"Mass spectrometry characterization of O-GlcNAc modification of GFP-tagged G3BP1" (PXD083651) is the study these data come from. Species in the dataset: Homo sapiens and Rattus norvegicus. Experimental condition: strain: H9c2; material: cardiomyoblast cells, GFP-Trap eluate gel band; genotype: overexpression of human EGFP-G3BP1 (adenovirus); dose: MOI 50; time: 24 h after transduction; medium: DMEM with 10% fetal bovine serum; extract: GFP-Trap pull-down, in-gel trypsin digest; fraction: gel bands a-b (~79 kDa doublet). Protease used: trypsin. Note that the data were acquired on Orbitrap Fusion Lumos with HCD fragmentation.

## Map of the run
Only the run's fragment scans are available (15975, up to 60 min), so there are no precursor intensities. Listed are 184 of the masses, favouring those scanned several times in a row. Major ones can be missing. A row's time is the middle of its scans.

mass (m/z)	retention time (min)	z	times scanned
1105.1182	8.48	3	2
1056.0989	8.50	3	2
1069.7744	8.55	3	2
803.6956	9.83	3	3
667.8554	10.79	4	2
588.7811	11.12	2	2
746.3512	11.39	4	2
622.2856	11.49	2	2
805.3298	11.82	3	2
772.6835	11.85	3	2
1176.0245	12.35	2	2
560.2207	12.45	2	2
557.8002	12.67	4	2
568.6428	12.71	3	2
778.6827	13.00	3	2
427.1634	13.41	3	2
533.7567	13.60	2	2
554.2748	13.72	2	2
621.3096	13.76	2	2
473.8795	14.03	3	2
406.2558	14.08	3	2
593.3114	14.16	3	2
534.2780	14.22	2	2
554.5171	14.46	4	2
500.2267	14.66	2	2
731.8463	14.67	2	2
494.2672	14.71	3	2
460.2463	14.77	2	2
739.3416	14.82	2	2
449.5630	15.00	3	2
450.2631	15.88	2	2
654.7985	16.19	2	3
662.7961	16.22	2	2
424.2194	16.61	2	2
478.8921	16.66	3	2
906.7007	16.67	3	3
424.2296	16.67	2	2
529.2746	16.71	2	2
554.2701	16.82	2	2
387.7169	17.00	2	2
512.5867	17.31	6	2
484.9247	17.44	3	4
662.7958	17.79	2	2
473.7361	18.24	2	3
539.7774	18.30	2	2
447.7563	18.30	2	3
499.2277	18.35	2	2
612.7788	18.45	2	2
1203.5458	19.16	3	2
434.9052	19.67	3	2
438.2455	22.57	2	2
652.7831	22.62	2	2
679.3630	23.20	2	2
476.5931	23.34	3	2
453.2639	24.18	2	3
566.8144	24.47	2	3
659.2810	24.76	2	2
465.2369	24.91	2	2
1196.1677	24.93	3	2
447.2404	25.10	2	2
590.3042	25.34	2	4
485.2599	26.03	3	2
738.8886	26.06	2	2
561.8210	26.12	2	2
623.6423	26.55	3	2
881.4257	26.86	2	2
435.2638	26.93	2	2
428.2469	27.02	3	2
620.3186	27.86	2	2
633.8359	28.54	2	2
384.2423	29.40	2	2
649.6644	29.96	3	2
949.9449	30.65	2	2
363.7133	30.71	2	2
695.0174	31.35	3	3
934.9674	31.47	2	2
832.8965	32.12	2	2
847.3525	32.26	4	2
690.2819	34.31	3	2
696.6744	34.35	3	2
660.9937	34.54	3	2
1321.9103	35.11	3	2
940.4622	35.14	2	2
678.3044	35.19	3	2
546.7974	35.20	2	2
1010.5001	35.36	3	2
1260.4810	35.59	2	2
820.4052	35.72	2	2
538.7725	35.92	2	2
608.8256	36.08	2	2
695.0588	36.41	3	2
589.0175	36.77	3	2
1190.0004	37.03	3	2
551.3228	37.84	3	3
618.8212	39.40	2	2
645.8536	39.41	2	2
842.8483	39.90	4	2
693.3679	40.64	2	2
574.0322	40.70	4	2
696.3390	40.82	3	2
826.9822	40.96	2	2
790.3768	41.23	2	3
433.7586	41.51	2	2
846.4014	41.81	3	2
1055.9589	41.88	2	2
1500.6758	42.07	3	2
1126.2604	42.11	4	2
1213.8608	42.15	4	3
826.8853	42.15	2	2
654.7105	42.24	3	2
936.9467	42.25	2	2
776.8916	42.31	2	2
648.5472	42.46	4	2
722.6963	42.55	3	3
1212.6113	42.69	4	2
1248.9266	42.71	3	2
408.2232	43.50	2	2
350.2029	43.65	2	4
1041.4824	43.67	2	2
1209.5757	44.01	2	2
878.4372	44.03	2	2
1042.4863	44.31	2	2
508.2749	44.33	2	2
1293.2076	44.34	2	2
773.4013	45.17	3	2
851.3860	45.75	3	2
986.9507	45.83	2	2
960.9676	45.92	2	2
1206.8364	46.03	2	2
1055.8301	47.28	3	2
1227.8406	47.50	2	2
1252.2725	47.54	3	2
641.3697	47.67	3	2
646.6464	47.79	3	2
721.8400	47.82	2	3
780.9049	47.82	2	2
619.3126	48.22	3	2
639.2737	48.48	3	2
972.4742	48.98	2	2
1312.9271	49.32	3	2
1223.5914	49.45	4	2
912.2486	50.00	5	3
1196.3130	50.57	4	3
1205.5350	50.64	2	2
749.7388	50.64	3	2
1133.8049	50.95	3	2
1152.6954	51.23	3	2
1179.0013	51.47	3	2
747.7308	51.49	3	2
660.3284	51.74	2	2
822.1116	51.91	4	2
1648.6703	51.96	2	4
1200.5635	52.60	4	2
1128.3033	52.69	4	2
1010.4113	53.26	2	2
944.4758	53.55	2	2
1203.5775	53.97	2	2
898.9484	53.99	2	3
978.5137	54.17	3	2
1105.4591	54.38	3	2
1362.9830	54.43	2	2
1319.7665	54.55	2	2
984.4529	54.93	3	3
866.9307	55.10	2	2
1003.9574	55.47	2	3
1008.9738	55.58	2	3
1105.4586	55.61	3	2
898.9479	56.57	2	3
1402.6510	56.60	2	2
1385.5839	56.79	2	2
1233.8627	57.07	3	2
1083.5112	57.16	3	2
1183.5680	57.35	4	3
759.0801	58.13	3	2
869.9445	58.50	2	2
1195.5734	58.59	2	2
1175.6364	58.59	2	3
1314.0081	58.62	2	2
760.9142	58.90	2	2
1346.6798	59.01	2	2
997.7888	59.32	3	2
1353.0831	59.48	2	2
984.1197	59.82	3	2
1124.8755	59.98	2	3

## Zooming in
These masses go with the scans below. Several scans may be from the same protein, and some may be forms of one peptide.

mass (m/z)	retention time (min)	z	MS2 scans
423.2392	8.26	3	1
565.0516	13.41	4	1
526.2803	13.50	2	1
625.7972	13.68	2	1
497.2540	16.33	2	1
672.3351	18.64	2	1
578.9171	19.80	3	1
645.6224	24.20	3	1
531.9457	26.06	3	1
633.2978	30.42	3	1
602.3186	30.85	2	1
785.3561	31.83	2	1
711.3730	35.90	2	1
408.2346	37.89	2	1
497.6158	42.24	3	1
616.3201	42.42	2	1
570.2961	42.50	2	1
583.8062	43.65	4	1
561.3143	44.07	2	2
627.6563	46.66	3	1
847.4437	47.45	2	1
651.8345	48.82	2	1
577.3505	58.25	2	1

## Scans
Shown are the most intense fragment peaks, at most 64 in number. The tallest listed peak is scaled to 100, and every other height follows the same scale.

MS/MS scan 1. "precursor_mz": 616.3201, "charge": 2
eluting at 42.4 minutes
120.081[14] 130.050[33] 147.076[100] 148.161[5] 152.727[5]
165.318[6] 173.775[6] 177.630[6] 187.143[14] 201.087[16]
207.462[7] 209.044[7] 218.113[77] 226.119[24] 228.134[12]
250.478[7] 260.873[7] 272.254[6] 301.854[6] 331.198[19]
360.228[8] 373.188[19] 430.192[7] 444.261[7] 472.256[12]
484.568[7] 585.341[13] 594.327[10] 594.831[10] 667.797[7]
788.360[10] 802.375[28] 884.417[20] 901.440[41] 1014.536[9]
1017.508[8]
Fragment matches:
120.081: immonium F
130.050: y1-NH3
147.076: y1
201.087: y2-NH3
218.113: y2
226.119: internal PQ
228.134: b2
331.198: y3
360.228: internal FVL
373.188: internal PQF
430.192: b4
472.256: internal PQFV
585.341: internal PQFVL
802.375: b7
884.417: b8-NH3
901.440: b8
First choice: LNSDPQFVLAQ
Conf.: confident, 99%

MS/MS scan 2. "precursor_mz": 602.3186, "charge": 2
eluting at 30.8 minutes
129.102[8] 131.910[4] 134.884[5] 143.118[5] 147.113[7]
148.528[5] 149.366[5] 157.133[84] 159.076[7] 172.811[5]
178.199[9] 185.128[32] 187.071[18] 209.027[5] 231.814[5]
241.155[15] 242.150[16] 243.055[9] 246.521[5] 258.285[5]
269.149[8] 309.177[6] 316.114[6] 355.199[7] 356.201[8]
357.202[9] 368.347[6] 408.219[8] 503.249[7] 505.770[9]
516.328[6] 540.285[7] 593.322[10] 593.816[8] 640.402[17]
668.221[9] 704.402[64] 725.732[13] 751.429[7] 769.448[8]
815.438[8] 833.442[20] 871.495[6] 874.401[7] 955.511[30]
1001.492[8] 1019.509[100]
Fragment matches:
129.102: y1-H2O
147.113: y1
157.133: a2
159.076: internal GE-CO
185.128: b2
187.071: internal GE
242.150: b3
316.114: internal GEE
408.219: y7-H2O++
640.402: y6-CH4SO
704.402: y6
769.448: y7-CH4SO
815.438: y7-H2O
833.442: y7
955.511: y9-CH4SO
1001.492: y9-H2O
1019.509: y9
First choice: ALGEEPLM(+15.99)SLK
Conf.: confident, 98%

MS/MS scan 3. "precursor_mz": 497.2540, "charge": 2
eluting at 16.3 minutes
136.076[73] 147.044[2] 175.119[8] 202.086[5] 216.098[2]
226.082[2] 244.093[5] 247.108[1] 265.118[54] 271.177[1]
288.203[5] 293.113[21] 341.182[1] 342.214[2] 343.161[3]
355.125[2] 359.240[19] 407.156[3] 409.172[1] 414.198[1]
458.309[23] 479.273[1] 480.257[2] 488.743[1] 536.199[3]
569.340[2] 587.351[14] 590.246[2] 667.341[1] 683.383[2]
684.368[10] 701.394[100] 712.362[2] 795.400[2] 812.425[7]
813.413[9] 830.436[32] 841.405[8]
Fragment matches:
136.076: immonium Y
175.119: y1
216.098: internal EN-CO
226.082: internal EN-H2O
244.093: internal EN
265.118: a2
271.177: y2-NH3
288.203: y2
293.113: b2
342.214: y3-NH3
343.161: internal NEV
359.240: y3
407.156: b3
414.198: internal NEVA
458.309: y4
488.743: precursor-NH3++
536.199: b4
569.340: y5-H2O
587.351: y5
683.383: y6-H2O
684.368: y6-NH3
701.394: y6
812.425: y7-H2O
813.413: y7-NH3
830.436: y7
First choice: YENEVALR
Conf.: confident, 99%

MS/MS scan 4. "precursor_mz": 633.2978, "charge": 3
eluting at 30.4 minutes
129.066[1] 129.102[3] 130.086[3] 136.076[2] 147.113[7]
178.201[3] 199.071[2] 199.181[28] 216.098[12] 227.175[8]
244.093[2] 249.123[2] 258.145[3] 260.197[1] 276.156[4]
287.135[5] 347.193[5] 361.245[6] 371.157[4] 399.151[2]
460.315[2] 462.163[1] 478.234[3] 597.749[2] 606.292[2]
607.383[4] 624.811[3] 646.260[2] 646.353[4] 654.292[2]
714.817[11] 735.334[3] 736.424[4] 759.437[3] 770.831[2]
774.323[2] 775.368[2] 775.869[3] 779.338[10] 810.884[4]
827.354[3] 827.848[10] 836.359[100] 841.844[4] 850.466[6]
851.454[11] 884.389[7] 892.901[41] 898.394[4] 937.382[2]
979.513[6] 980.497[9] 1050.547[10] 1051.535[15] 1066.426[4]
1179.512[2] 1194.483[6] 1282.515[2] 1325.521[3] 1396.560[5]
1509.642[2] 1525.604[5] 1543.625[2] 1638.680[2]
Fragment matches:
129.102: y1-H2O
130.086: y1-NH3
136.076: immonium Y
147.113: y1
199.181: a2
227.175: b2
244.093: internal NE
258.145: y2-H2O
276.156: y2
347.193: y3
478.234: y4
606.292: y5
714.817: y11++
735.334: y6
770.831: y12-NH3++
779.338: y12++
827.354: y13-H2O++
827.848: y13-NH3++
836.359: y13++
884.389: y14-NH3++
892.901: y14++
898.394: y7
First choice: ILNEMRDQYEQMAEK
Conf.: confident, 99%
Further peaks fit a co-eluting peptide: TNAENEFVTIK, charge 2, m/z 633.32; its peaks: b2 216.098, y2 260.197, b3 287.135, y3 361.245, y4 460.315, y5 607.383, y6 736.424, y7 850.466, y8 979.513, y9 1050.547

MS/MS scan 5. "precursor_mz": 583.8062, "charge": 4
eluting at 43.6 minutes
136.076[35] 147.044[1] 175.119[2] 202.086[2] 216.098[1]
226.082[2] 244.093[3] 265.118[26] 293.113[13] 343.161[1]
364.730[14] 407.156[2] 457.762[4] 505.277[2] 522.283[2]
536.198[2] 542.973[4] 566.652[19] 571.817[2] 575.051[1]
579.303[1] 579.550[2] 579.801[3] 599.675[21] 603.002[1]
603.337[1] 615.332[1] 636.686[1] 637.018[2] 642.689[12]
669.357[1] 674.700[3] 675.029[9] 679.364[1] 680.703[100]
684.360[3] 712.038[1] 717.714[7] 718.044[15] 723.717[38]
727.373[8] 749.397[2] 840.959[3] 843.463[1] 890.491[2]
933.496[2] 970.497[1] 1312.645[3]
Compared with scan 3, the neutral mass is about 1338.70 Da heavier. The peaks in common include scan 3's b2, b3, b4 and y1.
Fragment matches:
136.076: immonium Y
175.119: y1
216.098: internal QS
226.082: internal EN-H2O
244.093: internal EN
265.118: a2
293.113: b2
343.161: internal NEV
364.730: y6++
407.156: b3
457.762: y8++
505.277: y13+++
522.283: y9++
536.198: b4
542.973: y14+++
566.652: y15+++
571.817: y10++
579.303: precursor-H2O++++
579.550: precursor-NH3++++
579.801: precursor-NH3++++ iso1
599.675: y16+++
615.332: y11++
642.689: y17+++
679.364: y12++
680.703: y18+++
723.717: y19+++
840.959: y15-NH3++
890.491: y16-NH3++
First choice: YENEVALRQSVEADINGLRR
Conf.: confident, 99%

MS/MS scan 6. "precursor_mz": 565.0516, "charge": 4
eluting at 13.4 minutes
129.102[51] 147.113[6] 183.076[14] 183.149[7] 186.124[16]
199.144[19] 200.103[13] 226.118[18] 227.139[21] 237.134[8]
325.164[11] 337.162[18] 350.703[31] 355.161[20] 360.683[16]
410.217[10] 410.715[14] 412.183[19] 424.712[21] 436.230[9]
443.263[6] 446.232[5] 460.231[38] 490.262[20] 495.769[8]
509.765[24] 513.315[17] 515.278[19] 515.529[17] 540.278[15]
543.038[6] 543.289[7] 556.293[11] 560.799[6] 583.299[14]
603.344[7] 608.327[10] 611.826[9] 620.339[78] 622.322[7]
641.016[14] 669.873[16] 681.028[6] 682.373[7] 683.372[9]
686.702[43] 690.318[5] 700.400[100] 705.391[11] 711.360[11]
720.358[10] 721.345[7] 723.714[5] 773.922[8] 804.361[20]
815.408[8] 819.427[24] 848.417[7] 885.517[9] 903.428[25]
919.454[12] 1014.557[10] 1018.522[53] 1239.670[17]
Fragment matches:
129.102: y1-H2O
147.113: y1
183.076: b2-NH3
186.124: internal GK
200.103: b2
226.118: internal PQ
237.134: internal HV
337.162: b3
350.703: y6++
355.161: internal PQE
412.183: internal PQEG
424.712: b7++
436.230: b4
443.263: y8++
460.231: b8++
490.262: y4
509.765: b9++
515.278: y18++++
515.529: y18++++ iso1
540.278: internal PQEGK
560.799: precursor-NH3++++
583.299: b5
603.344: y5
611.826: y11-NH3++
620.339: y11++
622.322: b11++
641.016: y17+++
669.873: y12++
683.372: y6-NH3
686.702: y18+++
700.400: y6
705.391: y13++
711.360: b6
773.922: y14++
848.417: b7
885.517: y8
919.454: b8
1014.557: y9
1018.522: b9
1239.670: y11
First choice: AQHVFQHAVPQEGKPITNQK
Conf.: confident, 99%

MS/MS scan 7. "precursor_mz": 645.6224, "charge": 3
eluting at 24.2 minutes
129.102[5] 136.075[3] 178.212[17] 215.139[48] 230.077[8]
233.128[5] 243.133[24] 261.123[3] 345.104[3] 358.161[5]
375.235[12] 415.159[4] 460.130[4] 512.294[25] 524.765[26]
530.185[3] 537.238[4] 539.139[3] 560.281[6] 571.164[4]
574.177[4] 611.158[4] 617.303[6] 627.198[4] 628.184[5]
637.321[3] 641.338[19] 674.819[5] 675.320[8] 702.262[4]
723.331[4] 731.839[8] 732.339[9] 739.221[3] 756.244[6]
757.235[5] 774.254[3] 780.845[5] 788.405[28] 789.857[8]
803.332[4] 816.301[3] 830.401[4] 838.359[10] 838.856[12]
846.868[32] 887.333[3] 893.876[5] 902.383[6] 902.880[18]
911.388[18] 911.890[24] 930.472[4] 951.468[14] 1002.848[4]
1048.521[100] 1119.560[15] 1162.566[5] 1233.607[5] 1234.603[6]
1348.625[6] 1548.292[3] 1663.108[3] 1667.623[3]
Fragment matches:
136.075: immonium Y
215.139: a2
230.077: internal DN
233.128: internal PY-CO
243.133: b2
261.123: internal PY
345.104: internal DDN
358.161: b3
375.235: y3
415.159: internal NDNA
460.130: internal DDND
512.294: y4
524.765: y8++
537.238: internal PYFE
560.281: y9++
617.303: y10++
641.338: y5
674.819: y11++
675.320: y11++ iso1
702.262: b6
723.331: y12-NH3++
731.839: y12++
732.339: y12++ iso1
780.845: y13-NH3++
788.405: y6
816.301: b7
838.359: y14-NH3++
838.856: y14-NH3++ iso1
846.868: y14++
887.333: b8
902.383: y15-H2O++
902.880: y15-NH3++
911.388: y15++
911.890: y15++ iso1
951.468: y7
1048.521: y8
1119.560: y9
1233.607: y10
1234.603: y10 iso1
1348.625: y11
First choice: IEDDNDNAPYFEHRVT
Conf.: confident, 99%

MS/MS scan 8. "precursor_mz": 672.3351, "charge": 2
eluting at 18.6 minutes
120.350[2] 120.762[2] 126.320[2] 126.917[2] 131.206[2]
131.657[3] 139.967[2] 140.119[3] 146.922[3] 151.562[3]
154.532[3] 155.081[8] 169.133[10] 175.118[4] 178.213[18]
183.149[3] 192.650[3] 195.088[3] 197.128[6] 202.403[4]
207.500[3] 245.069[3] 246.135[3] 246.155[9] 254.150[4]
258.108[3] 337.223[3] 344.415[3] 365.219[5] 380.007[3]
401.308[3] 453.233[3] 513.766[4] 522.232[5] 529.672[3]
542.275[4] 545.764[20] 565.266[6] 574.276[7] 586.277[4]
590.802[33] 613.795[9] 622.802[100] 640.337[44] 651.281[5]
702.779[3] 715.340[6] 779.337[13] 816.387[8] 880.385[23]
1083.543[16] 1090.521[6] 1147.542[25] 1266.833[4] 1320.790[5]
Fragment matches:
155.081: internal PG
169.133: a2
175.118: y1
197.128: b2
246.155: y2
254.150: b3
258.108: internal QE
365.219: internal PGPL
513.766: y9-CH4SO++
522.232: y4
542.275: y10-CH4SO++
545.764: y9++
565.266: y10-H2O++
574.276: y10++
590.802: y11-CH4SO++
613.795: y11-H2O++
622.802: y11++
640.337: precursor-CH4SO++
651.281: y5
715.340: y6-CH4SO
779.337: y6
816.387: y7-CH4SO
880.385: y7
1083.543: y10-CH4SO
1090.521: y9
1147.542: y10
First choice: VPGPLTQEM(+15.99)EAR
Conf.: confident, 99%

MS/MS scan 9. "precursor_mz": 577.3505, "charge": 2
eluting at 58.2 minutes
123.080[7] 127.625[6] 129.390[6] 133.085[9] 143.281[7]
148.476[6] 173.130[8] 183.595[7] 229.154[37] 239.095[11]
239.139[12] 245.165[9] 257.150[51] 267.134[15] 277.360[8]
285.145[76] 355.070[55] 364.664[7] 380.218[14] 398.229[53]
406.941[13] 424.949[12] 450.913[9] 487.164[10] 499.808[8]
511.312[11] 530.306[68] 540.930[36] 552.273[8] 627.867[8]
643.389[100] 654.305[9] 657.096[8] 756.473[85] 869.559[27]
Fragment matches:
257.150: a2
267.134: b2-H2O
285.145: b2
380.218: b3-H2O
398.229: b3
499.808: y9++
511.312: b4
643.389: y6
756.473: y7
869.559: y8
First choice: (+42.01)-LELLGAQVLR
Conf.: probable, 90%

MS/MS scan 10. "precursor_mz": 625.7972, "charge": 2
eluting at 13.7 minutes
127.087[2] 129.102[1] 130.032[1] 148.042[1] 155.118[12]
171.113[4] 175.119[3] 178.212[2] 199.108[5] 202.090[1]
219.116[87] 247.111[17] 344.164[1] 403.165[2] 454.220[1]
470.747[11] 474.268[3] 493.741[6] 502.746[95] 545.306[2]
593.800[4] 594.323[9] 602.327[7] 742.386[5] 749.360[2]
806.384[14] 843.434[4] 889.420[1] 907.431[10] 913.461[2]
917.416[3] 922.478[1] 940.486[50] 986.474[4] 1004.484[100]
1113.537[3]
Fragment matches:
171.113: internal GL
175.119: y1
199.108: internal PT
219.116: a2
247.111: b2
344.164: b3
403.165: internal PTGM(+15.99)
454.220: y9++
470.747: y10-CH4SO++
474.268: y4
493.741: y10-H2O++
502.746: y10++
545.306: y5
593.800: precursor-CH4SO++
602.327: y6
742.386: y8-CH4SO
749.360: y7
806.384: y8
843.434: y9-CH4SO
889.420: y9-H2O
907.431: y9
940.486: y10-CH4SO
986.474: y10-H2O
1004.484: y10
First choice: M(+15.99)VPTGM(+15.99)GAGLER
Conf.: confident, 99%

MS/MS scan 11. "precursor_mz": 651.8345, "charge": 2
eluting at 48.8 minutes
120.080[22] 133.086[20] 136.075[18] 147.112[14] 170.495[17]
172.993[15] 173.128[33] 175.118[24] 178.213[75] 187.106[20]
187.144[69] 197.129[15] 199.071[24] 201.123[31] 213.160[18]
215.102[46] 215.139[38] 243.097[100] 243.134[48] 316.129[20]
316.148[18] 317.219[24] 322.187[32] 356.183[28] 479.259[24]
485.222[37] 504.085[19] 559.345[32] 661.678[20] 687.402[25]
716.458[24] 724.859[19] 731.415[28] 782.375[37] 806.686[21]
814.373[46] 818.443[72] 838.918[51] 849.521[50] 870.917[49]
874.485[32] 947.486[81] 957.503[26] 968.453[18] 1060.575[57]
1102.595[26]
Fragment matches:
147.112: y1
215.102: a2
243.097: b2
317.219: y3
356.183: b3
485.222: b4
559.345: y5
687.402: y6
818.443: y7
947.486: y8
1060.575: y9
First choice: (+26.02)-TDLEMQIEGLK
Conf.: probable, 85%

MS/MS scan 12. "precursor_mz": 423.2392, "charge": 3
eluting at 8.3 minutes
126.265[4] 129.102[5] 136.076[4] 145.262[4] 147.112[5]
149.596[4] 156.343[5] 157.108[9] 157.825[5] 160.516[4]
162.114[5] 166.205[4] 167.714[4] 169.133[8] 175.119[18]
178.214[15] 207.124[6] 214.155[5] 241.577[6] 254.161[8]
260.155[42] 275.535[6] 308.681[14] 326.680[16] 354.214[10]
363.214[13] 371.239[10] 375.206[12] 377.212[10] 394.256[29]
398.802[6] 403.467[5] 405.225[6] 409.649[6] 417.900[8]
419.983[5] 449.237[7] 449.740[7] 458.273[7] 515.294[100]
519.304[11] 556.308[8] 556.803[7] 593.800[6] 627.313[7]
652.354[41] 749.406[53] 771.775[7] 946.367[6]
Fragment matches:
157.108: y1-H2O
175.119: y1
254.161: b2
260.155: b5++
308.681: b6++
326.680: y6++
354.214: y3-NH3
371.239: y3
375.206: y7++
377.212: b7++
405.225: b4-NH3
449.237: b9++
449.740: b9++ iso1
458.273: y4
515.294: y5
519.304: b5
556.308: y11++
652.354: y6
749.406: y7
First choice: RPPAPPHGSPVR
Conf.: confident, 99%

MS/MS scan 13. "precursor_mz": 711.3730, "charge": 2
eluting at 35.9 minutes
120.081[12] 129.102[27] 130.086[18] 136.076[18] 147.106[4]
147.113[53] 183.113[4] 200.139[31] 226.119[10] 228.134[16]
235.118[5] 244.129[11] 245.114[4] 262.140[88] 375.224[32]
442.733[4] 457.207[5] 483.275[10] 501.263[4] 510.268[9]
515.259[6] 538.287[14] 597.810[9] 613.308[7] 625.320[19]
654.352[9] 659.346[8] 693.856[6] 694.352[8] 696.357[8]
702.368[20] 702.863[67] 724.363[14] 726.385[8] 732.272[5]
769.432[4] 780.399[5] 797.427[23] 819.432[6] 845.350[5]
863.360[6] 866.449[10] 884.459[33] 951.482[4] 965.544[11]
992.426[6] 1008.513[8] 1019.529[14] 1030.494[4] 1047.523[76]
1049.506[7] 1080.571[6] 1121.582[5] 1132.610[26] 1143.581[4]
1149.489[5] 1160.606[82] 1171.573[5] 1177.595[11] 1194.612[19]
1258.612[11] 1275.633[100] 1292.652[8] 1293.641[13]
Fragment matches:
129.102: y1-H2O
130.086: y1-NH3
136.076: immonium Y
147.113: y1
200.139: a2
228.134: b2
244.129: y2-H2O
245.114: y2-NH3
262.140: y2
375.224: y3
442.733: b8++
457.207: b4
483.275: y8++
515.259: b9-H2O++
538.287: y4
597.810: y10++
613.308: b5
625.320: y5
654.352: y11++
696.357: y6
702.368: precursor-H2O++
702.863: precursor-NH3++
726.385: b6
769.432: a7
780.399: b7-NH3
797.427: b7
866.449: b8-H2O
884.459: b8
965.544: y8
1019.529: a9
1030.494: b9-NH3
1047.523: b9
1080.571: y9
1132.610: a10
1143.581: b10-NH3
1160.606: b10
1177.595: y10-NH3
1194.612: y10
1258.612: b11-NH3
1275.633: b11
First choice: NLNDRLASYLDK
Conf.: confident, 99%

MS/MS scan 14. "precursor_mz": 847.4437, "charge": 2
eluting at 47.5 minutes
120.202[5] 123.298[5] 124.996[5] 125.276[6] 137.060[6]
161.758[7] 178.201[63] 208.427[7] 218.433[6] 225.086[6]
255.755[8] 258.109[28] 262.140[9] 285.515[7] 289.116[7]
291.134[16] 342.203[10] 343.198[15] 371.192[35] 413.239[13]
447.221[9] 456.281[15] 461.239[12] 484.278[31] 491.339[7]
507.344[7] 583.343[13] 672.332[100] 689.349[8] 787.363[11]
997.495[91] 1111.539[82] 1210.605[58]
Fragment matches:
258.109: b3
262.140: y2
342.203: internal DLL
343.198: a4
371.192: b4
413.239: internal ADLL
447.221: y4
456.281: a5
484.278: b5
583.343: b6
672.332: y6
787.363: y7
997.495: y9
1111.539: y10
1210.605: y11
First choice: AADLLVNPLDPQNADK
Conf.: confident, 99%

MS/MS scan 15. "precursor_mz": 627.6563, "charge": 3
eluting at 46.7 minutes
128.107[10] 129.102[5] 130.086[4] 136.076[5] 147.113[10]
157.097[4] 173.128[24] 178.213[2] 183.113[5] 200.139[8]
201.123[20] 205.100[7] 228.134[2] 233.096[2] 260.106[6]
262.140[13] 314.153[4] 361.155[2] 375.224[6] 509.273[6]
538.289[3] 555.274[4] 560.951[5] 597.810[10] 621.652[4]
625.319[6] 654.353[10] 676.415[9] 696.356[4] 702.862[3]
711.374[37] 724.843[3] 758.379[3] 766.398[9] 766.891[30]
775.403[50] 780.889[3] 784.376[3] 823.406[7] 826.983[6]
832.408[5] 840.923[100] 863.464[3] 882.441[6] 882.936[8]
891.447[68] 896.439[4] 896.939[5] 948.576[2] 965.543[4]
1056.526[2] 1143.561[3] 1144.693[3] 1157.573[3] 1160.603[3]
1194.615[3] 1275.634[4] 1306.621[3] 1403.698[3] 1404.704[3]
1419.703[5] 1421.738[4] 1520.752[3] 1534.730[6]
Compared with scan 13, the neutral mass is about 459.22 Da heavier. The peaks in common include scan 13's y3, y4, y5, y6, y8, y10, y10++ and y11++.
Fragment matches:
129.102: y1-H2O
130.086: y1-NH3
136.076: immonium Y
147.113: y1
173.128: a2
183.113: b2-H2O
200.139: internal NL-CO
201.123: b2
205.100: internal TM-CO
228.134: internal NL
233.096: internal TM
260.106: internal MQ
262.140: y2
314.153: b3-H2O
361.155: internal TMQ
375.224: y3
538.289: y4
560.951: y14+++
597.810: y10++
621.652: precursor-H2O+++
625.319: y5
654.353: y11++
696.356: y6
702.862: y12-NH3++
711.374: y12++
766.398: y13-H2O++
766.891: y13-NH3++
775.403: y13++
832.408: y14-NH3++
840.923: y14++
882.441: y15-H2O++
882.936: y15-NH3++
891.447: y15++
965.543: y8
1194.615: y10
1404.704: y12-NH3
1421.738: y12
First choice: VTMQNLNDRLASYLDK
Conf.: confident, 99%

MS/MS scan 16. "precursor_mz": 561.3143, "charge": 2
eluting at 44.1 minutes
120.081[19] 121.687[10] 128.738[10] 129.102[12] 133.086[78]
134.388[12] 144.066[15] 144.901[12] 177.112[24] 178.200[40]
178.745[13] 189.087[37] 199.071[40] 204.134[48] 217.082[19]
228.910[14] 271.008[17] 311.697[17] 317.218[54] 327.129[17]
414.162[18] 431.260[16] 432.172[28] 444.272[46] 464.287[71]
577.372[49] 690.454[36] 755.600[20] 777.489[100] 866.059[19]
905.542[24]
Fragment matches:
120.081: immonium F
129.102: y1-H2O
189.087: internal ES-CO
199.071: b2-NH3
204.134: y2
217.082: internal ES
317.218: y3
327.129: b3-H2O
414.162: b4-H2O
432.172: b4
464.287: y4
577.372: y5
690.454: y6
777.489: y7
First choice: NTESILFLGK
Conf.: confident, 99%

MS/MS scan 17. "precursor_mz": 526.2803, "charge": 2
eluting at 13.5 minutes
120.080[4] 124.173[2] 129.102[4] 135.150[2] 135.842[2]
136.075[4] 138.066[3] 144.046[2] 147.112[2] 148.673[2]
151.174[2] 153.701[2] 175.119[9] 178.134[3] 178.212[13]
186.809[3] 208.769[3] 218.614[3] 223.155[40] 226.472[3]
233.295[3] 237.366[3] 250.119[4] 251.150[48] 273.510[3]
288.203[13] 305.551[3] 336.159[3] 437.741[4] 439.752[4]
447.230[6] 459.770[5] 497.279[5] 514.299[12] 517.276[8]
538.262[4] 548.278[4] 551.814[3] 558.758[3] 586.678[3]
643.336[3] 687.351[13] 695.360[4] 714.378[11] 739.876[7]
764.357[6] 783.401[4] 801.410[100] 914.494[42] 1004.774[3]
Fragment matches:
175.119: y1
223.155: a2
251.150: b2
288.203: y2
514.299: y4
517.276: precursor-H2O++
538.262: b5
643.336: y5
714.378: y6
764.357: b7
783.401: y7-H2O
801.410: y7
914.494: y8
First choice: HLSAEPELR
Conf.: confident, 99%

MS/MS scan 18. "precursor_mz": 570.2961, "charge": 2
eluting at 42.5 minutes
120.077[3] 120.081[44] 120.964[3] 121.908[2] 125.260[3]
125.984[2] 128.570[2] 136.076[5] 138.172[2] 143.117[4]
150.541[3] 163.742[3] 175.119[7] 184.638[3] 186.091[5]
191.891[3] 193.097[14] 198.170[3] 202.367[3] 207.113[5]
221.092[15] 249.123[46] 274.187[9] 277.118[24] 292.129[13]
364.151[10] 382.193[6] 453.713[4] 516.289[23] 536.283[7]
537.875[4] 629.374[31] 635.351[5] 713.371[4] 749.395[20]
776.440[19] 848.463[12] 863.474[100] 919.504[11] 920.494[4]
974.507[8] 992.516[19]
Fragment matches:
120.081: immonium F
136.076: immonium Y
175.119: y1
193.097: a2
221.092: b2
274.187: y2
292.129: b3
536.283: y4
635.351: y5
749.395: y6
848.463: y7
919.504: y8
First choice: GYAVNVFDVR
Conf.: confident, 99%

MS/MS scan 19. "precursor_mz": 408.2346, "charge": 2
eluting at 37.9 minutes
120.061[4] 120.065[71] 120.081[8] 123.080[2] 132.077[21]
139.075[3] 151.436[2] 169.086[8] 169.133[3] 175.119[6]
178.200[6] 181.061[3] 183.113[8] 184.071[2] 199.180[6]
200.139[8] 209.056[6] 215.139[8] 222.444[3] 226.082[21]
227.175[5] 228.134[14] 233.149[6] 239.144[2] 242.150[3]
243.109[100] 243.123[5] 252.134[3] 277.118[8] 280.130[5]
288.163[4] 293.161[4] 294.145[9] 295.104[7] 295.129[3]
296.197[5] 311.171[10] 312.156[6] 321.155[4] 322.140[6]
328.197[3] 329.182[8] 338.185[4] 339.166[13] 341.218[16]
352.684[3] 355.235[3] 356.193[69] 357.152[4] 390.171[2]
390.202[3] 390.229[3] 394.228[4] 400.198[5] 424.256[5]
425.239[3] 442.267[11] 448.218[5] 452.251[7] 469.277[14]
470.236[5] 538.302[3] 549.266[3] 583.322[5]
Fragment matches:
120.065: y1
199.180: internal IL-CO
200.139: internal LN-CO
215.139: y2-H2O
226.082: b2-NH3
227.175: internal IL
228.134: internal LN
233.149: y2
242.150: internal QI
243.109: b2
328.197: a3
329.182: y3-H2O
338.185: b3-H2O
339.166: b3-NH3
341.218: internal ILN
355.235: internal QIL
356.193: b3
442.267: y4-H2O
452.251: b4-NH3
469.277: b4
583.322: b5
First choice: NQILNLT
Conf.: probable, 95%

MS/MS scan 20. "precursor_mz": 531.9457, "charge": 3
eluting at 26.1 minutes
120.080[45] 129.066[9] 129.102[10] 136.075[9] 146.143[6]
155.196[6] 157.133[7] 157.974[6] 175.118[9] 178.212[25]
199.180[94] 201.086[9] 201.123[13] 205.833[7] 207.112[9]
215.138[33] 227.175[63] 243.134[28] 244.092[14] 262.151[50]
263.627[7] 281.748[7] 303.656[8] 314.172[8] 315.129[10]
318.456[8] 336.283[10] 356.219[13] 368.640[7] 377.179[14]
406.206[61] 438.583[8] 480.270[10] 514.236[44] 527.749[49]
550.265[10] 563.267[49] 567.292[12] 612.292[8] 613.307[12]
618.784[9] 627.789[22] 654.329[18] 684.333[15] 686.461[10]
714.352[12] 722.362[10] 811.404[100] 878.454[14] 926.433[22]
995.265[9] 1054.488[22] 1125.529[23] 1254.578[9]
Fragment matches:
129.066: internal AG
175.118: y1
199.180: a2
201.086: internal EA
201.123: internal TV
215.138: internal LE-CO
227.175: b2
243.134: internal LE
244.092: internal GAD
262.151: y2
314.172: internal LEA
315.129: internal AGAD
356.219: internal LLE
377.179: y3
406.206: y7++
514.236: y4
527.749: y10++
550.265: internal PTVHD
563.267: y11++
613.307: y5
618.784: y12-H2O++
627.789: y12++
684.333: y13++
714.352: y6
811.404: y7
926.433: y8
1054.488: y10
1125.529: y11
1254.578: y12
First choice: LLLEAGADPTVHDSR
Conf.: confident, 99%

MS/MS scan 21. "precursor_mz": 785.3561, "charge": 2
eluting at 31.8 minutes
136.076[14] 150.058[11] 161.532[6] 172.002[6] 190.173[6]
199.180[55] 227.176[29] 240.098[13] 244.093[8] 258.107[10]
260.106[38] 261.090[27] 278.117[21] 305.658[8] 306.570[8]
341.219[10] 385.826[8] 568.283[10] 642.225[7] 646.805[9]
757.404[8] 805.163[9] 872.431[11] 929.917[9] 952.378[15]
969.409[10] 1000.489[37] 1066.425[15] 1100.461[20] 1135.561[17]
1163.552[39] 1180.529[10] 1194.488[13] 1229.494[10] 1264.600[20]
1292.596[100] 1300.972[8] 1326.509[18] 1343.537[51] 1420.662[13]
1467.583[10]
Relative to scan 4, this peptide measures about 328.17 Da lighter. Recurring here: scan 4's b2. Shifted by that mass: scan 4's y4 to 150.058 (y1 here), y5 to 278.117 (y2 here).
Fragment matches:
136.076: immonium Y
150.058: y1
199.180: a2
227.176: b2
240.098: internal EQ-H2O
244.093: internal NE
258.107: internal EQ
260.106: y2-H2O
261.090: y2-NH3
278.117: y2
341.219: b3
646.805: b10++
757.404: b6
872.431: b7
952.378: y7-NH3
969.409: y7
1000.489: b8
1100.461: y8
1135.561: a9
1163.552: b9
1229.494: y9
1264.600: a10
1292.596: b10
1326.509: y10-NH3
1343.537: y10
1420.662: b11
First choice: ILNEMRDQYEQM
Conf.: confident, 99%

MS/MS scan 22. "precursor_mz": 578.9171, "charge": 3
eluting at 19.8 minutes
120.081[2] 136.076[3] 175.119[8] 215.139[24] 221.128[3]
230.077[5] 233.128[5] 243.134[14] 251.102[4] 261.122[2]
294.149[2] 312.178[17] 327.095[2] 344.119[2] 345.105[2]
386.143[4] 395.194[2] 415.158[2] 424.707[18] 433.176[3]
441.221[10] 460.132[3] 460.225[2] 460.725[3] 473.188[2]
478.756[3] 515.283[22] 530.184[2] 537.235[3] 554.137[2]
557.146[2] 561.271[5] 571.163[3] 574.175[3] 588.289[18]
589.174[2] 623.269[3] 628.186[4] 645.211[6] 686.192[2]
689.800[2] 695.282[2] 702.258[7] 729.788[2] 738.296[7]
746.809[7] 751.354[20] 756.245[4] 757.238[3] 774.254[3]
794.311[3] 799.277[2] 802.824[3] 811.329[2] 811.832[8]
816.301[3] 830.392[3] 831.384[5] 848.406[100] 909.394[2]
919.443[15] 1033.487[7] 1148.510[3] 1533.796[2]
Compared with scan 7, this peptide measures about 200.12 Da lighter. Shared peaks include that scan's b2, b6 and b7. Shifted by that mass: scan 7's y3 to 175.119 (y1 here), y4 to 312.178 (y2 here), y5 to 441.221 (y3 here), y6 to 588.289 (y4 here), y7 to 751.354 (y5 here).
Fragment matches:
120.081: immonium F
136.076: immonium Y
175.119: y1
215.139: a2
230.077: internal DN
233.128: internal PY-CO
243.134: b2
261.122: internal PY
312.178: y2
344.119: internal NDN
345.105: internal DDN
415.158: internal NDNA
424.707: y6++
441.221: y3
460.132: internal DDND
460.225: y7++
473.188: b4
537.235: internal PYFE
588.289: y4
623.269: y10-NH3++
702.258: b6
738.296: y12-NH3++
746.809: y12++
751.354: y5
799.277: b7-NH3
802.824: y13-NH3++
811.329: y13++
816.301: b7
830.392: y6-H2O
831.384: y6-NH3
848.406: y6
919.443: y7
1033.487: y8
1148.510: y9
First choice: IEDDNDNAPYFEHR
Conf.: confident, 99%

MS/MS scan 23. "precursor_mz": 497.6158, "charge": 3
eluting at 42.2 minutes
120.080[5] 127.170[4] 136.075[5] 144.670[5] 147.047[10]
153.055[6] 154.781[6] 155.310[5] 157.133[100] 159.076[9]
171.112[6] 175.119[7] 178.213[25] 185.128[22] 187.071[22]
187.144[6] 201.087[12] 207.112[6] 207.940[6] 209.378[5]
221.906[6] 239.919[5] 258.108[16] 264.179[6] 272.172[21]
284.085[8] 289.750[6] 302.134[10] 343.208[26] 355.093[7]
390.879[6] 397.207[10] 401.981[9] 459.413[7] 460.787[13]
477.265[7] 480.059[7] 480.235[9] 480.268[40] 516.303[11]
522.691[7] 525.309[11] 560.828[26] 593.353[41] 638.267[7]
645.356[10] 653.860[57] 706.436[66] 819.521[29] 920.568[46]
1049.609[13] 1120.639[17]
Fragment matches:
157.133: a2
159.076: internal GE-CO
171.112: internal LG
175.119: y1
185.128: b2
187.071: internal GE
201.087: internal EA
258.108: internal GEA
272.172: y2
302.134: internal AET
343.208: y3
460.787: y8++
480.268: y4
516.303: y9-H2O++
525.309: y9++
560.828: y10++
593.353: y5
653.860: y12++
706.436: y6
819.521: y7
920.568: y8
1049.609: y9
1120.639: y10
First choice: ALGEAETILLHAPR
Conf.: confident, 99%

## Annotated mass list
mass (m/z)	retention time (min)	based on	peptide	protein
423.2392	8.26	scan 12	RPPAPPHGSPVR	Nes
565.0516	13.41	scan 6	AQHVFQHAVPQEGKPITNQK	BLMH
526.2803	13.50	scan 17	HLSAEPELR	Lmf2
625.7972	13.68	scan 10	M(+15.99)VPTGM(+15.99)GAGLER	Hnrnpm
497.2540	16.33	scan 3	YENEVALR	KRT10 of Homo sapiens (or a close relative), a contaminant
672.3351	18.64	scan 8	VPGPLTQEM(+15.99)EAR	Ankzf1
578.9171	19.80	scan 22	IEDDNDNAPYFEHR	DSC1 of Homo sapiens, a contaminant
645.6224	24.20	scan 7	IEDDNDNAPYFEHRVT	DSC1 of Homo sapiens, a contaminant
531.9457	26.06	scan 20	LLLEAGADPTVHDSR	Ankzf1
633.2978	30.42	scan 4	ILNEMRDQYEQMAEK	KRT16 of Homo sapiens (or a close relative), a contaminant
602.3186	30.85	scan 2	ALGEEPLM(+15.99)SLK	Nes
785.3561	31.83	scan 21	ILNEMRDQYEQM	KRT16 of Homo sapiens (or a close relative), a contaminant
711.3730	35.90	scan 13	NLNDRLASYLDK	KRT10 of Homo sapiens (or a close relative), a contaminant
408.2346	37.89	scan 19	NQILNLT	KRT10 of Homo sapiens (or a close relative), a contaminant
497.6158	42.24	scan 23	ALGEAETILLHAPR	Ankzf1
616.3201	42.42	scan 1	LNSDPQFVLAQ	BLMH
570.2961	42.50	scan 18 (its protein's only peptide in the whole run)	GYAVNVFDVR	Nsdhl (rests on one peptide)
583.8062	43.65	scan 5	YENEVALRQSVEADINGLRR	KRT10 of Homo sapiens (or a close relative), a contaminant
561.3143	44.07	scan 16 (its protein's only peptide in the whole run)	NTESILFLGK	Serpina9 (rests on one peptide)
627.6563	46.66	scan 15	VTMQNLNDRLASYLDK	KRT10 of Homo sapiens (or a close relative), a contaminant
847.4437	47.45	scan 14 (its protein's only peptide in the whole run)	AADLLVNPLDPQNADK	Srpk2 (rests on one peptide)
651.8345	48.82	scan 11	(+26.02)-TDLEMQIEGLK	KRT16 of Homo sapiens (or a close relative), a contaminant
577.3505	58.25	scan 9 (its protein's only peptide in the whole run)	(+42.01)-LELLGAQVLR	RCG21293 (A6JW50) (rests on one peptide)

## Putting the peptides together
- Scans 1 and 6: 2 peptides of Bleomycin hydrolase (BLMH, Q13867, Homo sapiens). These scans cover residues 18-28 and 49-68 of its 455 residues.
- Scans 2 and 12: 2 peptides of Nestin (Nes, P21263, Rattus norvegicus). These scans cover residues 161-172 and 537-547 of its 1893 residues.
- Scans 3, 5, 13, 15 and 19: 5 peptides of Keratin, type I cytoskeletal 10 (KRT10, P13645, Homo sapiens), a common contaminant. These scans cover residues 148-163, 208-214 and 238-257 of its 584 residues. 3 of the peptides could also come from a close relative.
- Scans 4, 11 and 21: 3 peptides of Keratin, type I cytoskeletal 16 (KRT16, P08779, Homo sapiens), a common contaminant. These scans cover residues 235-245 and 285-299 of its 473 residues. 1 of the peptides could also come from a close relative.
- Scans 7 and 22: 2 peptides of Desmocollin-1 (DSC1, Q08554, Homo sapiens), a common contaminant. These scans cover residues 232-247 of its 894 residues.
- Scans 8, 20 and 23: 3 peptides of tRNA endonuclease ANKZF1 (Ankzf1, Q66H85, Rattus norvegicus). These scans cover residues 285-298, 549-563 and 598-609 of its 722 residues.